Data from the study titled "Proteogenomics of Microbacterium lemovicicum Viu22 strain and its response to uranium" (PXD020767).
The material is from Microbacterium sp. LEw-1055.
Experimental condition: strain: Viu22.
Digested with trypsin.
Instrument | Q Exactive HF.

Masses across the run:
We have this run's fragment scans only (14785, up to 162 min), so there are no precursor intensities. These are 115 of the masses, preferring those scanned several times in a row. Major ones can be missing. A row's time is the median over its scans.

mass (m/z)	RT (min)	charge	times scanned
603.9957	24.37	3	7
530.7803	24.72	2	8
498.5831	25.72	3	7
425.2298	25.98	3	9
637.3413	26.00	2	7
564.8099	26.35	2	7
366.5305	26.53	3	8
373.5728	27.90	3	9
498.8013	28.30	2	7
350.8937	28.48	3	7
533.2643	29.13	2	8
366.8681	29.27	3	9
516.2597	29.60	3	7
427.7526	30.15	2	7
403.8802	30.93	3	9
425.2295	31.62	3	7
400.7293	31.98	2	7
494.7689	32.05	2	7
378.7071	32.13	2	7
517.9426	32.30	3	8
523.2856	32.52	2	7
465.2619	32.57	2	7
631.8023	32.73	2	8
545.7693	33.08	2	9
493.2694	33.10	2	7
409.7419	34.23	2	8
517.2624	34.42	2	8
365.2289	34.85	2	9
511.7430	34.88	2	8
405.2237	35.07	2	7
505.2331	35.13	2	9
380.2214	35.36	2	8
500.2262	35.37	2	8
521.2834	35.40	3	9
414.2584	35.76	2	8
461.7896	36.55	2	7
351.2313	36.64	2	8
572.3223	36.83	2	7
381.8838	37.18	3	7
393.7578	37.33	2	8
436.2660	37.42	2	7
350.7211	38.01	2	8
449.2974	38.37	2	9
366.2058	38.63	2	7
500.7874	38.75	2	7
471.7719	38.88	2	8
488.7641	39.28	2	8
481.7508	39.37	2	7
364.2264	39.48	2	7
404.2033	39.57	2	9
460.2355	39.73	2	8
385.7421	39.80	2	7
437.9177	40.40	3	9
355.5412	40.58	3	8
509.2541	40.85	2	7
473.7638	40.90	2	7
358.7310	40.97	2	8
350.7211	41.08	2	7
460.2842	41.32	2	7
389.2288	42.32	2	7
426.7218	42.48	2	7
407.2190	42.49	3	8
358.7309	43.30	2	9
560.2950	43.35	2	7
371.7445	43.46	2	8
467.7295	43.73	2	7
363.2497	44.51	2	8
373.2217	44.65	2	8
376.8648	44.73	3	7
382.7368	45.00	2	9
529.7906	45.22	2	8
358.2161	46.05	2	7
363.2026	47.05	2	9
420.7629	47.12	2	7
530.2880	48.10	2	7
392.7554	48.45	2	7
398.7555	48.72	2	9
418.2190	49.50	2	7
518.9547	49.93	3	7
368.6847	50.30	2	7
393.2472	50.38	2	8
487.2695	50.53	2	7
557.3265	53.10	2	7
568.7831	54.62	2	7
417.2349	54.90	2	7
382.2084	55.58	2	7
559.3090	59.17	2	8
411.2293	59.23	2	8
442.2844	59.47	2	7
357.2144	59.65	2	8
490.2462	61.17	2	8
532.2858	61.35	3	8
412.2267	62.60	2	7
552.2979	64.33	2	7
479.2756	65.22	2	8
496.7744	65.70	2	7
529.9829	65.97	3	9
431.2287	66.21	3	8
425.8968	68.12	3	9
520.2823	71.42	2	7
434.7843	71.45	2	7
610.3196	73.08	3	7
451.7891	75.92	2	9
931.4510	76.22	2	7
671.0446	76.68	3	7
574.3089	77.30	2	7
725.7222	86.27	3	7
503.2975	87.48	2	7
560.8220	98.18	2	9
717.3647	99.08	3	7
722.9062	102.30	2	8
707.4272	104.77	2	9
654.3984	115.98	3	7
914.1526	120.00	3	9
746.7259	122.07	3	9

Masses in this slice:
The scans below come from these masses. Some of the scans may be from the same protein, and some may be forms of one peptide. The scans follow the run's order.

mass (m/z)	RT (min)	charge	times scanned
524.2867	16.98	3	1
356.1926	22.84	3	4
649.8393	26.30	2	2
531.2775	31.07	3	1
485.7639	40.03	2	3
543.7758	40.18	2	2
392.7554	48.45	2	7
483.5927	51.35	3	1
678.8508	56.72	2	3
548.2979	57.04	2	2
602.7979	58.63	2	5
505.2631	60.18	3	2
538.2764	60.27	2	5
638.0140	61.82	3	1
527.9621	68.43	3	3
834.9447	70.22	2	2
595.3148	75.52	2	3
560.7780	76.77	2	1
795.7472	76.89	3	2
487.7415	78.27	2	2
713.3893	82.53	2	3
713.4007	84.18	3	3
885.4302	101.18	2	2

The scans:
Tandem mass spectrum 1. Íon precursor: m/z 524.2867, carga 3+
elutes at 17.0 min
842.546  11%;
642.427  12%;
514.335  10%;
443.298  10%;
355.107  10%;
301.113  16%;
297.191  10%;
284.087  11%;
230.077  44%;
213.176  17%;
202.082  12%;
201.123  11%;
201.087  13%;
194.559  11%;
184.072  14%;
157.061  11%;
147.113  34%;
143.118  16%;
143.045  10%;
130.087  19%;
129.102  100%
Sequence: NDAVEAETVKAPAKK
Certainty: confident
Other contenders: none close
Matched peaks:
842.546  11% [y8];
642.427  12% [y6];
514.335  10% [y5];
443.298  10% [y4];
355.107  10% [unassigned];
301.113  16% [b3];
297.191  10% [int. KAP];
284.087  11% [b3-NH3];
230.077  44% [b2];
213.176  17% [unassigned];
202.082  12% [a2];
201.123  11% [int. TV];
201.087  13% [int. EA];
194.559  11% [unassigned];
184.072  14% [unassigned];
157.061  11% [unassigned];
147.113  34% [y1];
143.118  16% [unassigned];
143.045  10% [unassigned];
130.087  19% [y1-NH3];
129.102  100% [y1-H2O]

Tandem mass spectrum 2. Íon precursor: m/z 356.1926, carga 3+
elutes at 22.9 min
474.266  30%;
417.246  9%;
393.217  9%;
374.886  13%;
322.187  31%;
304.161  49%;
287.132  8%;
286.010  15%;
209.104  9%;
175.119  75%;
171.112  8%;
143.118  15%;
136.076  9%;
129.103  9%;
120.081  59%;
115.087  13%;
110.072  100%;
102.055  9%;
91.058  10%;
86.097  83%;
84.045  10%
Sequence: ALHAEAGLER
Certainty: confident
Other contenders: none close
Matched peaks:
474.266  30% [y4];
417.246  9% [y3];
393.217  9% [unassigned];
374.886  13% [unassigned];
322.187  31% [b3];
304.161  49% [y2];
287.132  8% [y2-NH3];
286.010  15% [unassigned];
209.104  9% [int. HA];
175.119  75% [y1];
171.112  8% [int. GL];
143.118  15% [int. GL-CO];
136.076  9% [unassigned];
129.103  9% [unassigned];
120.081  59% [unassigned];
115.087  13% [unassigned];
110.072  100% [Imm-H];
102.055  9% [Imm-E];
91.058  10% [unassigned];
86.097  83% [Imm-L/I];
84.045  10% [Imm-E-H2O]

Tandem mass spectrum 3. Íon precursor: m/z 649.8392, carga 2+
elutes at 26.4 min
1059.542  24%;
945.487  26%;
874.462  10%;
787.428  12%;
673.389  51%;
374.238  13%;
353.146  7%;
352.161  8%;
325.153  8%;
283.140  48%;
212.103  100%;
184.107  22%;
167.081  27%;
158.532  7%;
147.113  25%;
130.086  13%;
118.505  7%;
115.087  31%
Sequence: AAPNASNPTTNIK
Certainty: confident
Other contenders: none close
Matched peaks:
1059.542  24% [y10];
945.487  26% [y9];
874.462  10% [y8];
787.428  12% [y7];
673.389  51% [y6];
374.238  13% [y3];
353.146  7% [unassigned];
352.161  8% [unassigned];
325.153  8% [unassigned];
283.140  48% [int. APN];
212.103  100% [int. PN];
184.107  22% [int. PN-CO];
167.081  27% [unassigned];
158.532  7% [unassigned];
147.113  25% [y1];
130.086  13% [y1-NH3];
118.505  7% [unassigned];
115.087  31% [a2]

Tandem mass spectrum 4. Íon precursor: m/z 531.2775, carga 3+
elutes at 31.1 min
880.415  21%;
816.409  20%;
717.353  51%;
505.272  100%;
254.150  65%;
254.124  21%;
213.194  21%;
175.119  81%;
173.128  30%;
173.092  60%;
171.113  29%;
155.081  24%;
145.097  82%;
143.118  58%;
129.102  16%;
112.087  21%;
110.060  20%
Sequence: ATVAVNRYPDATASR
Certainty: fairly confident
Other contenders: none close
Matched peaks:
880.415  21% [y8];
816.409  20% [unassigned];
717.353  51% [y7];
505.272  100% [y5];
254.150  65% [b3-H2O];
254.124  21% [unassigned];
213.194  21% [unassigned];
175.119  81% [y1];
173.128  30% [unassigned];
173.092  60% [b2];
171.113  29% [int. VA];
155.081  24% [b2-H2O];
145.097  82% [a2];
143.118  58% [int. VA-CO];
129.102  16% [unassigned];
112.087  21% [Imm-R-NH3];
110.060  20% [unassigned]

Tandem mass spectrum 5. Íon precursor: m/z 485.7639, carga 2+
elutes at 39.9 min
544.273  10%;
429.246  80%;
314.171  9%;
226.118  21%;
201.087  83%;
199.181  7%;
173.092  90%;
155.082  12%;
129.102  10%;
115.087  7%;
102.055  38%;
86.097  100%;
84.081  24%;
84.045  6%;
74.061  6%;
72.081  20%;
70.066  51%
Sequence: AELLDPQGK
Certainty: confident
Other contenders: none close
Matched peaks:
544.273  10% [y5];
429.246  80% [y4];
314.171  9% [b3];
226.118  21% [int. PQ];
201.087  83% [b2];
199.181  7% [unassigned];
173.092  90% [a2];
155.082  12% [unassigned];
129.102  10% [y1-H2O];
115.087  7% [unassigned];
102.055  38% [Imm-E];
86.097  100% [Imm-L/I];
84.081  24% [Imm-K-NH3];
84.045  6% [Imm-E-H2O];
74.061  6% [unassigned];
72.081  20% [unassigned];
70.066  51% [Imm-P]

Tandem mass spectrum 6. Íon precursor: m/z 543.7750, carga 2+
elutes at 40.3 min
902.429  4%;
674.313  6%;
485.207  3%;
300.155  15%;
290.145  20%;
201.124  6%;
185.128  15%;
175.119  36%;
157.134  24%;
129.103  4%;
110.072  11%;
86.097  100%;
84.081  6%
Sequence: IADIATPDDR
Certainty: confident
Other contenders: none close
Matched peaks:
902.429  4% [y8];
674.313  6% [y6];
485.207  3% [unassigned];
300.155  15% [b3];
290.145  20% [y2];
201.124  6% [unassigned];
185.128  15% [b2];
175.119  36% [y1];
157.134  24% [a2];
129.103  4% [unassigned];
110.072  11% [unassigned];
86.097  100% [Imm-L/I];
84.081  6% [unassigned]

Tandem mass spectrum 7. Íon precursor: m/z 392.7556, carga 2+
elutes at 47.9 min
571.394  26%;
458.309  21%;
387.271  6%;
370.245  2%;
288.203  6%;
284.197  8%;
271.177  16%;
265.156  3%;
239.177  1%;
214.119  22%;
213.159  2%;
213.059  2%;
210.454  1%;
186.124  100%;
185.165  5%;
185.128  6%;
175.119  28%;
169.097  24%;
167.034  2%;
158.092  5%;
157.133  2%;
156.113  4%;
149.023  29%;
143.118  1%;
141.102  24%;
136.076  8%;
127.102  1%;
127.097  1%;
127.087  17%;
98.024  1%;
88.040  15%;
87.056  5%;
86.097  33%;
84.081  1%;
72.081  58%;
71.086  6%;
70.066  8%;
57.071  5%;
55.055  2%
Sequence: NVIAVIR
Certainty: confident
Other contenders: none close
Matched peaks:
571.394  26% [y5];
458.309  21% [y4];
387.271  6% [y3];
370.245  2% [y3-NH3];
288.203  6% [y2];
284.197  8% [int. VIA];
271.177  16% [y2-NH3];
265.156  3% [unassigned];
239.177  1% [unassigned];
214.119  22% [b2];
213.159  2% [int. VI];
213.059  2% [unassigned];
210.454  1% [unassigned];
186.124  100% [a2];
185.165  5% [int. VI-CO];
185.128  6% [int. IA];
175.119  28% [y1];
169.097  24% [unassigned];
167.034  2% [unassigned];
158.092  5% [y1-NH3];
157.133  2% [int. IA-CO];
156.113  4% [unassigned];
149.023  29% [unassigned];
143.118  1% [unassigned];
141.102  24% [unassigned];
136.076  8% [unassigned];
127.102  1% [unassigned];
127.097  1% [unassigned];
127.087  17% [unassigned];
98.024  1% [unassigned];
88.040  15% [unassigned];
87.056  5% [a1];
86.097  33% [Imm-L/I];
84.081  1% [unassigned];
72.081  58% [Imm-V];
71.086  6% [unassigned];
70.066  8% [unassigned];
57.071  5% [unassigned];
55.055  2% [unassigned]

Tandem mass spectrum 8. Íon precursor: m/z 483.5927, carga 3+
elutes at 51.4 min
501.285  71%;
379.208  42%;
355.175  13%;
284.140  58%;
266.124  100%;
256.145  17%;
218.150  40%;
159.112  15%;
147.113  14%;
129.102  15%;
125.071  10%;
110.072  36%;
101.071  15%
Sequence: AGHIPSAQSVPWAK
Certainty: fairly confident
Other contenders: none close
Matched peaks:
501.285  71% [y4];
379.208  42% [b4];
355.175  13% [int. PWA];
284.140  58% [int. PW];
266.124  100% [b3];
256.145  17% [int. PW-CO];
218.150  40% [y2];
159.112  15% [unassigned];
147.113  14% [y1];
129.102  15% [y1-H2O];
125.071  10% [unassigned];
110.072  36% [Imm-H];
101.071  15% [a2]

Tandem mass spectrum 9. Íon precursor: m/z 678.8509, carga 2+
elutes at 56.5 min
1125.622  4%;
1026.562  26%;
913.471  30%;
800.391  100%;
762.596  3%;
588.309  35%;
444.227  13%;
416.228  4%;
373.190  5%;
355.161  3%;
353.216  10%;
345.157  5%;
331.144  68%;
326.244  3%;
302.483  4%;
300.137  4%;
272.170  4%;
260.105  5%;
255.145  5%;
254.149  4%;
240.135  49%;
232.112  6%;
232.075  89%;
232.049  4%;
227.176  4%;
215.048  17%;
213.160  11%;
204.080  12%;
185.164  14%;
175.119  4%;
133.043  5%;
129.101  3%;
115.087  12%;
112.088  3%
Sequence: AC(cam)VILPDAASSPR
Certainty: confident
Other contenders: none close
Matched peaks:
1125.622  4% [y11];
1026.562  26% [y10];
913.471  30% [y9];
800.391  100% [y8];
762.596  3% [unassigned];
588.309  35% [y6];
444.227  13% [b4];
416.228  4% [unassigned];
373.190  5% [int. C(cam)VI];
355.161  3% [int. PDAA];
353.216  10% [unassigned];
345.157  5% [unassigned];
331.144  68% [b3];
326.244  3% [int. VIL];
302.483  4% [unassigned];
300.137  4% [unassigned];
272.170  4% [y2];
260.105  5% [int. C(cam)V];
255.145  5% [y2-NH3];
254.149  4% [unassigned];
240.135  49% [unassigned];
232.112  6% [int. C(cam)V-CO];
232.075  89% [b2];
232.049  4% [unassigned];
227.176  4% [int. IL];
215.048  17% [unassigned];
213.160  11% [int. VI];
204.080  12% [a2];
185.164  14% [int. VI-CO];
175.119  4% [y1];
133.043  5% [Imm-C(cam)];
129.101  3% [unassigned];
115.087  12% [unassigned];
112.088  3% [Imm-R-NH3]

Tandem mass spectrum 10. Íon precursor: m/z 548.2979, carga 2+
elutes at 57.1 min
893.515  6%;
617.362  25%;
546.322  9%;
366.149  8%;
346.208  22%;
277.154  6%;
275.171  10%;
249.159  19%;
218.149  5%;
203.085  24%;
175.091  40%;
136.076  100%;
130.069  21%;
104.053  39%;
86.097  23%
Sequence: MAYLATVAGAK
Certainty: confident
Other contenders: none close
Matched peaks:
893.515  6% [y9];
617.362  25% [y7];
546.322  9% [y6];
366.149  8% [b3];
346.208  22% [y4];
277.154  6% [int. YL];
275.171  10% [y3];
249.159  19% [int. YL-CO];
218.149  5% [y2];
203.085  24% [b2];
175.091  40% [a2];
136.076  100% [Imm-Y];
130.069  21% [unassigned];
104.053  39% [Imm-M];
86.097  23% [Imm-L/I]

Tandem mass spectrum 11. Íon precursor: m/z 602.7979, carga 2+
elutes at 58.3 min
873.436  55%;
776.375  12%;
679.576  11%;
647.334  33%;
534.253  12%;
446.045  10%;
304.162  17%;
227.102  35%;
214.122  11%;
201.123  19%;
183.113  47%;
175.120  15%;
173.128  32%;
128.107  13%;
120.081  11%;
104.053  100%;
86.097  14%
Sequence: VTMPELTEER
Certainty: confident
Other contenders: none close
Matched peaks:
873.436  55% [y7];
776.375  12% [y6];
679.576  11% [unassigned];
647.334  33% [y5];
534.253  12% [y4];
446.045  10% [unassigned];
304.162  17% [y2];
227.102  35% [int. PE];
214.122  11% [unassigned];
201.123  19% [b2];
183.113  47% [b2-H2O];
175.120  15% [y1];
173.128  32% [a2];
128.107  13% [unassigned];
120.081  11% [unassigned];
104.053  100% [Imm-M];
86.097  14% [Imm-L/I]

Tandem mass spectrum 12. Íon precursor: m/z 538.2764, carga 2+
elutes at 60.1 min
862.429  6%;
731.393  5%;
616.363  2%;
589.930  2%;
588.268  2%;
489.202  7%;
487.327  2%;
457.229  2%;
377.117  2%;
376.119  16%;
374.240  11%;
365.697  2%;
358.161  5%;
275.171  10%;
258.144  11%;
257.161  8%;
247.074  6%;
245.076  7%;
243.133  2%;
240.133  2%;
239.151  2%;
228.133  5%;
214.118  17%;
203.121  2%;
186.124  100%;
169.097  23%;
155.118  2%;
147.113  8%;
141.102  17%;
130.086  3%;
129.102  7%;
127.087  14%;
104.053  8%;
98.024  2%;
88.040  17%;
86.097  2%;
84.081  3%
Sequence: NVMDEIVQK
Certainty: confident
Other contenders: none close
Matched peaks:
862.429  6% [y7];
731.393  5% [y6];
616.363  2% [y5];
589.930  2% [unassigned];
588.268  2% [unassigned];
489.202  7% [int. MDEI];
487.327  2% [y4];
457.229  2% [int. DEIV];
377.117  2% [unassigned];
376.119  16% [int. MDE];
374.240  11% [y3];
365.697  2% [unassigned];
358.161  5% [int. DEI];
275.171  10% [y2];
258.144  11% [y2-NH3];
257.161  8% [y2-H2O];
247.074  6% [int. MD];
245.076  7% [int. DE];
243.133  2% [int. EI];
240.133  2% [unassigned];
239.151  2% [unassigned];
228.133  5% [int. VQ];
214.118  17% [b2];
203.121  2% [unassigned];
186.124  100% [a2];
169.097  23% [unassigned];
155.118  2% [unassigned];
147.113  8% [y1];
141.102  17% [unassigned];
130.086  3% [y1-NH3];
129.102  7% [y1-H2O];
127.087  14% [unassigned];
104.053  8% [Imm-M];
98.024  2% [unassigned];
88.040  17% [Imm-D];
86.097  2% [Imm-L/I];
84.081  3% [Imm-K-NH3]

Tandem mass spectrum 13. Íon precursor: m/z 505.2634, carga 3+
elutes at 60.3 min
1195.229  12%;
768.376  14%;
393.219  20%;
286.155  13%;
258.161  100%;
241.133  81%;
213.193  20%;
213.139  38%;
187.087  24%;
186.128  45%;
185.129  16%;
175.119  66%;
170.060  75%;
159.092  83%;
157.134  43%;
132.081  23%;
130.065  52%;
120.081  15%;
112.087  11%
Sequence: unknown

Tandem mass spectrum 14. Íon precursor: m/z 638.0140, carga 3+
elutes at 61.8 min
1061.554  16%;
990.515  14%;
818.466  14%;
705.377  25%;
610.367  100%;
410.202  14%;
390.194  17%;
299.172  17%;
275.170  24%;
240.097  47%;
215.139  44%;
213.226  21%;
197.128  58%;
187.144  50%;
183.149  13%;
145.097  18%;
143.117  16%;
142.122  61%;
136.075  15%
Sequence: no confident match
Seems to contain ions of: ITAGDLTLTDGAK (2+), giving b2 215.139, y3 275.170, y7 705.377, y8 818.466, y10 990.515, y11 1061.554

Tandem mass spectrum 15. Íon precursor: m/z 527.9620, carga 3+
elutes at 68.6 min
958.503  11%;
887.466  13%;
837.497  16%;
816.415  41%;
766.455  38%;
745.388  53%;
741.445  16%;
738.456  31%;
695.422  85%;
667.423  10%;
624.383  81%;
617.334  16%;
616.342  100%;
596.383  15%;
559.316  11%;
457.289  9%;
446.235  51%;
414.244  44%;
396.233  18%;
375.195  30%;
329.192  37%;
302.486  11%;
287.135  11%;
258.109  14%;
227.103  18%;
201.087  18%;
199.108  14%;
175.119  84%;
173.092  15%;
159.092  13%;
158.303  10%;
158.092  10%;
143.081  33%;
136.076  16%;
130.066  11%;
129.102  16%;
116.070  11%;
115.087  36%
Sequence: RGVTPLAAAEGLAAER
Certainty: confident
Other contenders: none close
Matched peaks:
958.503  11% [y10];
887.466  13% [y9];
837.497  16% [b9];
816.415  41% [y8];
766.455  38% [b8];
745.388  53% [y7];
741.445  16% [unassigned];
738.456  31% [unassigned];
695.422  85% [b7];
667.423  10% [a7];
624.383  81% [b6];
617.334  16% [unassigned];
616.342  100% [y6];
596.383  15% [unassigned];
559.316  11% [y5];
457.289  9% [unassigned];
446.235  51% [y4];
414.244  44% [b4];
396.233  18% [b4-H2O];
375.195  30% [y3];
329.192  37% [unassigned];
302.486  11% [unassigned];
287.135  11% [y2-NH3];
258.109  14% [int. AEG];
227.103  18% [unassigned];
201.087  18% [int. AE];
199.108  14% [int. TP];
175.119  84% [y1];
173.092  15% [int. AE-CO];
159.092  13% [unassigned];
158.303  10% [unassigned];
158.092  10% [y1-NH3];
143.081  33% [int. AA];
136.076  16% [unassigned];
130.066  11% [unassigned];
129.102  16% [unassigned];
116.070  11% [unassigned];
115.087  36% [int. AA-CO]

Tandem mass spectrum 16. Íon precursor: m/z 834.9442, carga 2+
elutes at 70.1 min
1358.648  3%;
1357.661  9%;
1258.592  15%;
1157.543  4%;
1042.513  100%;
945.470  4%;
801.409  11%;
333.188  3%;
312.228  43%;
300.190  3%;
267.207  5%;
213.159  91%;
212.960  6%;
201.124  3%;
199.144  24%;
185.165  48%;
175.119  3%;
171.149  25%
Sequence: IVVVTDPGSPLEESAR
Certainty: confident
Other contenders: none close
Matched peaks:
1358.648  3% [unassigned];
1357.661  9% [y13];
1258.592  15% [y12];
1157.543  4% [y11];
1042.513  100% [y10];
945.470  4% [y9];
801.409  11% [y7];
333.188  3% [y3];
312.228  43% [b3];
300.190  3% [int. VVT];
267.207  5% [unassigned];
213.159  91% [b2];
212.960  6% [unassigned];
201.124  3% [int. VT];
199.144  24% [int. VV];
185.165  48% [a2];
175.119  3% [y1];
171.149  25% [int. VV-CO]

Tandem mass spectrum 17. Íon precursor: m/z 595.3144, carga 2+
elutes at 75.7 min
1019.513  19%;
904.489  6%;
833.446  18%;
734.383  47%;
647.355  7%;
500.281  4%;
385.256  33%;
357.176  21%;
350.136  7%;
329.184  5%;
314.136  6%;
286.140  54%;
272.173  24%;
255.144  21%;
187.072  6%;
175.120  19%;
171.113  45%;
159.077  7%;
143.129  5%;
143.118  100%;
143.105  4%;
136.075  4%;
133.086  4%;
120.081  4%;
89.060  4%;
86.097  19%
Sequence: AVDAVSFDIPR
Certainty: confident
Other contenders: none close
Matched peaks:
1019.513  19% [y9];
904.489  6% [y8];
833.446  18% [y7];
734.383  47% [y6];
647.355  7% [y5];
500.281  4% [y4];
385.256  33% [y3];
357.176  21% [b4];
350.136  7% [int. SFD];
329.184  5% [a4];
314.136  6% [unassigned];
286.140  54% [b3];
272.173  24% [y2];
255.144  21% [y2-NH3];
187.072  6% [int. DA];
175.120  19% [y1];
171.113  45% [b2];
159.077  7% [int. DA-CO];
143.129  5% [unassigned];
143.118  100% [a2];
143.105  4% [unassigned];
136.075  4% [unassigned];
133.086  4% [unassigned];
120.081  4% [Imm-F];
89.060  4% [unassigned];
86.097  19% [Imm-L/I]

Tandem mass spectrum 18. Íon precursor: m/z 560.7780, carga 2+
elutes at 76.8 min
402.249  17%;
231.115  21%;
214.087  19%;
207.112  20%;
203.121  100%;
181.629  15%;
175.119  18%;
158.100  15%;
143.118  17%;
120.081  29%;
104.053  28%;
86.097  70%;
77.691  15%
Sequence: MVMDLEGIGR
Certainty: fairly confident
Other contenders: none close
Matched peaks:
402.249  17% [y4];
231.115  21% [b2];
214.087  19% [unassigned];
207.112  20% [unassigned];
203.121  100% [a2];
181.629  15% [unassigned];
175.119  18% [y1];
158.100  15% [unassigned];
143.118  17% [unassigned];
120.081  29% [unassigned];
104.053  28% [Imm-M];
86.097  70% [Imm-L/I];
77.691  15% [unassigned]

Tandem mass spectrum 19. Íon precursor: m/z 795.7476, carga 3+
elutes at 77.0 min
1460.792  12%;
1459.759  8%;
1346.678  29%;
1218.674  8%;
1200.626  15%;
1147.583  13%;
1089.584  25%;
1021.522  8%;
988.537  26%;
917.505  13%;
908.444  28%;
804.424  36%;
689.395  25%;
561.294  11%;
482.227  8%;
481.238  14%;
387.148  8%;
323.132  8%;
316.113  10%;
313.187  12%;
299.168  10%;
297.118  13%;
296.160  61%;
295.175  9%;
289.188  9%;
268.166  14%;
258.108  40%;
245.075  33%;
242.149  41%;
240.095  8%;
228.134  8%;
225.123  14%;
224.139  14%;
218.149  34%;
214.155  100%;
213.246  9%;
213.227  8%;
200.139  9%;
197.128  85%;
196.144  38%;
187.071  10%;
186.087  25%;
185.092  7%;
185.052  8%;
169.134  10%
Sequence: QLAADEANLIEQTALDKNSAAAK
Certainty: confident
Other contenders: none close
Matched peaks:
1460.792  12% [unassigned];
1459.759  8% [y14];
1346.678  29% [y13];
1218.674  8% [unassigned];
1200.626  15% [y12-NH3];
1147.583  13% [unassigned];
1089.584  25% [y11];
1021.522  8% [b10-H2O];
988.537  26% [y10];
917.505  13% [y9];
908.444  28% [b9-H2O];
804.424  36% [y8];
689.395  25% [y7];
561.294  11% [y6];
482.227  8% [b5-NH3];
481.238  14% [b5-H2O];
387.148  8% [int. AADE];
323.132  8% [unassigned];
316.113  10% [int. ADE];
313.187  12% [b3];
299.168  10% [int. ANL];
297.118  13% [unassigned];
296.160  61% [b3-NH3];
295.175  9% [b3-H2O];
289.188  9% [y3];
268.166  14% [unassigned];
258.108  40% [int. EQ];
245.075  33% [int. DE];
242.149  41% [b2];
240.095  8% [int. EQ-H2O];
228.134  8% [int. NL];
225.123  14% [b2-NH3];
224.139  14% [b2-H2O];
218.149  34% [y2];
214.155  100% [a2];
213.246  9% [unassigned];
213.227  8% [unassigned];
200.139  9% [y2-H2O];
197.128  85% [unassigned];
196.144  38% [unassigned];
187.071  10% [int. AD];
186.087  25% [int. AN];
185.092  7% [unassigned];
185.052  8% [unassigned];
169.134  10% [unassigned]

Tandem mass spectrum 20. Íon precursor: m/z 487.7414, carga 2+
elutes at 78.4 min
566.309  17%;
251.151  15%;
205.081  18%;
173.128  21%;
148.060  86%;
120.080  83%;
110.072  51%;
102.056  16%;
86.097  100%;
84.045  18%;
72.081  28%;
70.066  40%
Sequence: HLMLAFGGE
Certainty: confident
Other contenders: none close
Matched peaks:
566.309  17% [b5];
251.151  15% [b2];
205.081  18% [y2];
173.128  21% [unassigned];
148.060  86% [y1];
120.080  83% [Imm-F];
110.072  51% [Imm-H];
102.056  16% [Imm-E];
86.097  100% [Imm-L/I];
84.045  18% [Imm-E-H2O];
72.081  28% [unassigned];
70.066  40% [unassigned]

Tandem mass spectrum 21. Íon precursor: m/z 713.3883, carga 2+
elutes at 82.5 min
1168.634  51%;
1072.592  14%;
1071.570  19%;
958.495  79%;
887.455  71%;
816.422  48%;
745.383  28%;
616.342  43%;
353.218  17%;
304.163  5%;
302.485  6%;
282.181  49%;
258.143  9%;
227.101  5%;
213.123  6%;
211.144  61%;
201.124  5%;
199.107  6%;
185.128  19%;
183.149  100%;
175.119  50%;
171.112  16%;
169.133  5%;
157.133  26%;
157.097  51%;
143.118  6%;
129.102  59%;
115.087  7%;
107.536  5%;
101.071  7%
Compared with scan 15, the neutral mass is about 156.10 Da lighter. Shared peaks include that scan's y1, y6, y7, y8, y9 and y10. Moved by the same mass: scan 15's b4 to 258.143 (b3 here).
Sequence: GVTPLAAAEGLAAER
Certainty: confident
Other contenders: none close
Matched peaks:
1168.634  51% [y12];
1072.592  14% [unassigned];
1071.570  19% [y11];
958.495  79% [y10];
887.455  71% [y9];
816.422  48% [y8];
745.383  28% [y7];
616.342  43% [y6];
353.218  17% [int. PLAA];
304.163  5% [y2];
302.485  6% [unassigned];
282.181  49% [int. PLA];
258.143  9% [b3];
227.101  5% [unassigned];
213.123  6% [unassigned];
211.144  61% [int. PL];
201.124  5% [int. VT];
199.107  6% [int. TP];
185.128  19% [int. LA];
183.149  100% [int. PL-CO];
175.119  50% [y1];
171.112  16% [int. GL];
169.133  5% [unassigned];
157.133  26% [int. LA-CO];
157.097  51% [b2];
143.118  6% [int. GL-CO];
129.102  59% [a2];
115.087  7% [unassigned];
107.536  5% [unassigned];
101.071  7% [unassigned]

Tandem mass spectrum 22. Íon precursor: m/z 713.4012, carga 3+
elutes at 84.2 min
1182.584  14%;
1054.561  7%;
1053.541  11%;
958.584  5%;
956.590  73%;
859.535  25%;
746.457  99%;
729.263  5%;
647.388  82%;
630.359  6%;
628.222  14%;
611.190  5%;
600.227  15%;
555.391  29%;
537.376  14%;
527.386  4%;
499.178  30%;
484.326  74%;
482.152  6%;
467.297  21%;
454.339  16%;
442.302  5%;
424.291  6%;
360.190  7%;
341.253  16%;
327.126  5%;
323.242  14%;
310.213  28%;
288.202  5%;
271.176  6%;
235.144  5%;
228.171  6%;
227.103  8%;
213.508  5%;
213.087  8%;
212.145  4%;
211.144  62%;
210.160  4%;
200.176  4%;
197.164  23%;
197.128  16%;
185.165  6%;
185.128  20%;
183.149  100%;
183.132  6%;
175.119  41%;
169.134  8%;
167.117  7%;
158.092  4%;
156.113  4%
Sequence: KVILTPDNGDEPIVYPVLR
Certainty: confident
Other contenders: none close
Matched peaks:
1182.584  14% [b11];
1054.561  7% [unassigned];
1053.541  11% [b10];
958.584  5% [unassigned];
956.590  73% [y8];
859.535  25% [y7];
746.457  99% [y6];
729.263  5% [unassigned];
647.388  82% [y5];
630.359  6% [y5-NH3];
628.222  14% [int. PDNGDE];
611.190  5% [unassigned];
600.227  15% [unassigned];
555.391  29% [b5];
537.376  14% [b5-H2O];
527.386  4% [unassigned];
499.178  30% [int. PDNGD];
484.326  74% [y4];
482.152  6% [unassigned];
467.297  21% [y4-NH3];
454.339  16% [b4];
442.302  5% [unassigned];
424.291  6% [unassigned];
360.190  7% [int. VYP];
341.253  16% [b3];
327.126  5% [unassigned];
323.242  14% [b3-H2O];
310.213  28% [int. PIV];
288.202  5% [y2];
271.176  6% [y2-NH3];
235.144  5% [unassigned];
228.171  6% [b2];
227.103  8% [int. EP];
213.508  5% [unassigned];
213.087  8% [int. PD];
212.145  4% [b2-NH3 isotope];
211.144  62% [b2-NH3];
210.160  4% [b2-H2O];
200.176  4% [a2];
197.164  23% [unassigned];
197.128  16% [int. PV];
185.165  6% [unassigned];
185.128  20% [unassigned];
183.149  100% [unassigned];
183.132  6% [unassigned];
175.119  41% [y1];
169.134  8% [int. PV-CO];
167.117  7% [unassigned];
158.092  4% [y1-NH3];
156.113  4% [unassigned]

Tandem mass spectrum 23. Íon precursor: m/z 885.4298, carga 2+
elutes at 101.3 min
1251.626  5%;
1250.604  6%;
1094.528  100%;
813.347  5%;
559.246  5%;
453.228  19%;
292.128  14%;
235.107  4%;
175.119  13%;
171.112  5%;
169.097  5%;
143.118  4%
Sequence: VADSFGVPAISTGDMFR
Certainty: fairly confident
Other contenders: none close
Matched peaks:
1251.626  5% [unassigned];
1250.604  6% [y12];
1094.528  100% [y10];
813.347  5% [y7];
559.246  5% [b6-H2O];
453.228  19% [y3];
292.128  14% [int. SFG];
235.107  4% [int. SF];
175.119  13% [y1];
171.112  5% [b2];
169.097  5% [int. PA];
143.118  4% [a2]

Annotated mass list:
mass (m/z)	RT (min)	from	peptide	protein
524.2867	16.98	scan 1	NDAVEAETVKAPAKK	-
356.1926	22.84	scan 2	ALHAEAGLER	Aspartate-semialdehyde dehydrogenase (A0ACD4B3T0)
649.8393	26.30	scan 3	AAPNASNPTTNIK	-
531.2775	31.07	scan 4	ATVAVNRYPDATASR	-
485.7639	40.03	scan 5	AELLDPQGK	purS
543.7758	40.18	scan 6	IADIATPDDR	-
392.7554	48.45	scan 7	NVIAVIR	-
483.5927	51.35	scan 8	AGHIPSAQSVPWAK	Sulfurtransferase (A0A147F583)
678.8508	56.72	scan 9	AC(cam)VILPDAASSPR	-
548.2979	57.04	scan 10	MAYLATVAGAK	-
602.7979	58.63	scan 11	VTMPELTEER	-
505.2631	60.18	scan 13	unknown	-
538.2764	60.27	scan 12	NVMDEIVQK	-
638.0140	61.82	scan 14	unknown	-
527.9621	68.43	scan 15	RGVTPLAAAEGLAAER	Leucine dehydrogenase (A0A4Y3QLJ8)
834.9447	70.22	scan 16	IVVVTDPGSPLEESAR	-
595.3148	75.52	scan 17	AVDAVSFDIPR	-
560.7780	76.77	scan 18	MVMDLEGIGR	-
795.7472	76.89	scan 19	QLAADEANLIEQTALDKNSAAAK	-
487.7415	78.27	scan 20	HLMLAFGGE	-
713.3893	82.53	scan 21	GVTPLAAAEGLAAER	Leucine dehydrogenase (A0A4Y3QLJ8)
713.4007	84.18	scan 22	KVILTPDNGDEPIVYPVLR	-
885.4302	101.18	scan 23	VADSFGVPAISTGDMFR	-

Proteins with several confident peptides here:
- Scans 15 and 21: 2 peptides of Leucine dehydrogenase (ldh_1, A0A4Y3QLJ8, Microbacterium testaceum). These scans cover residues 331-346 of its 357 residues.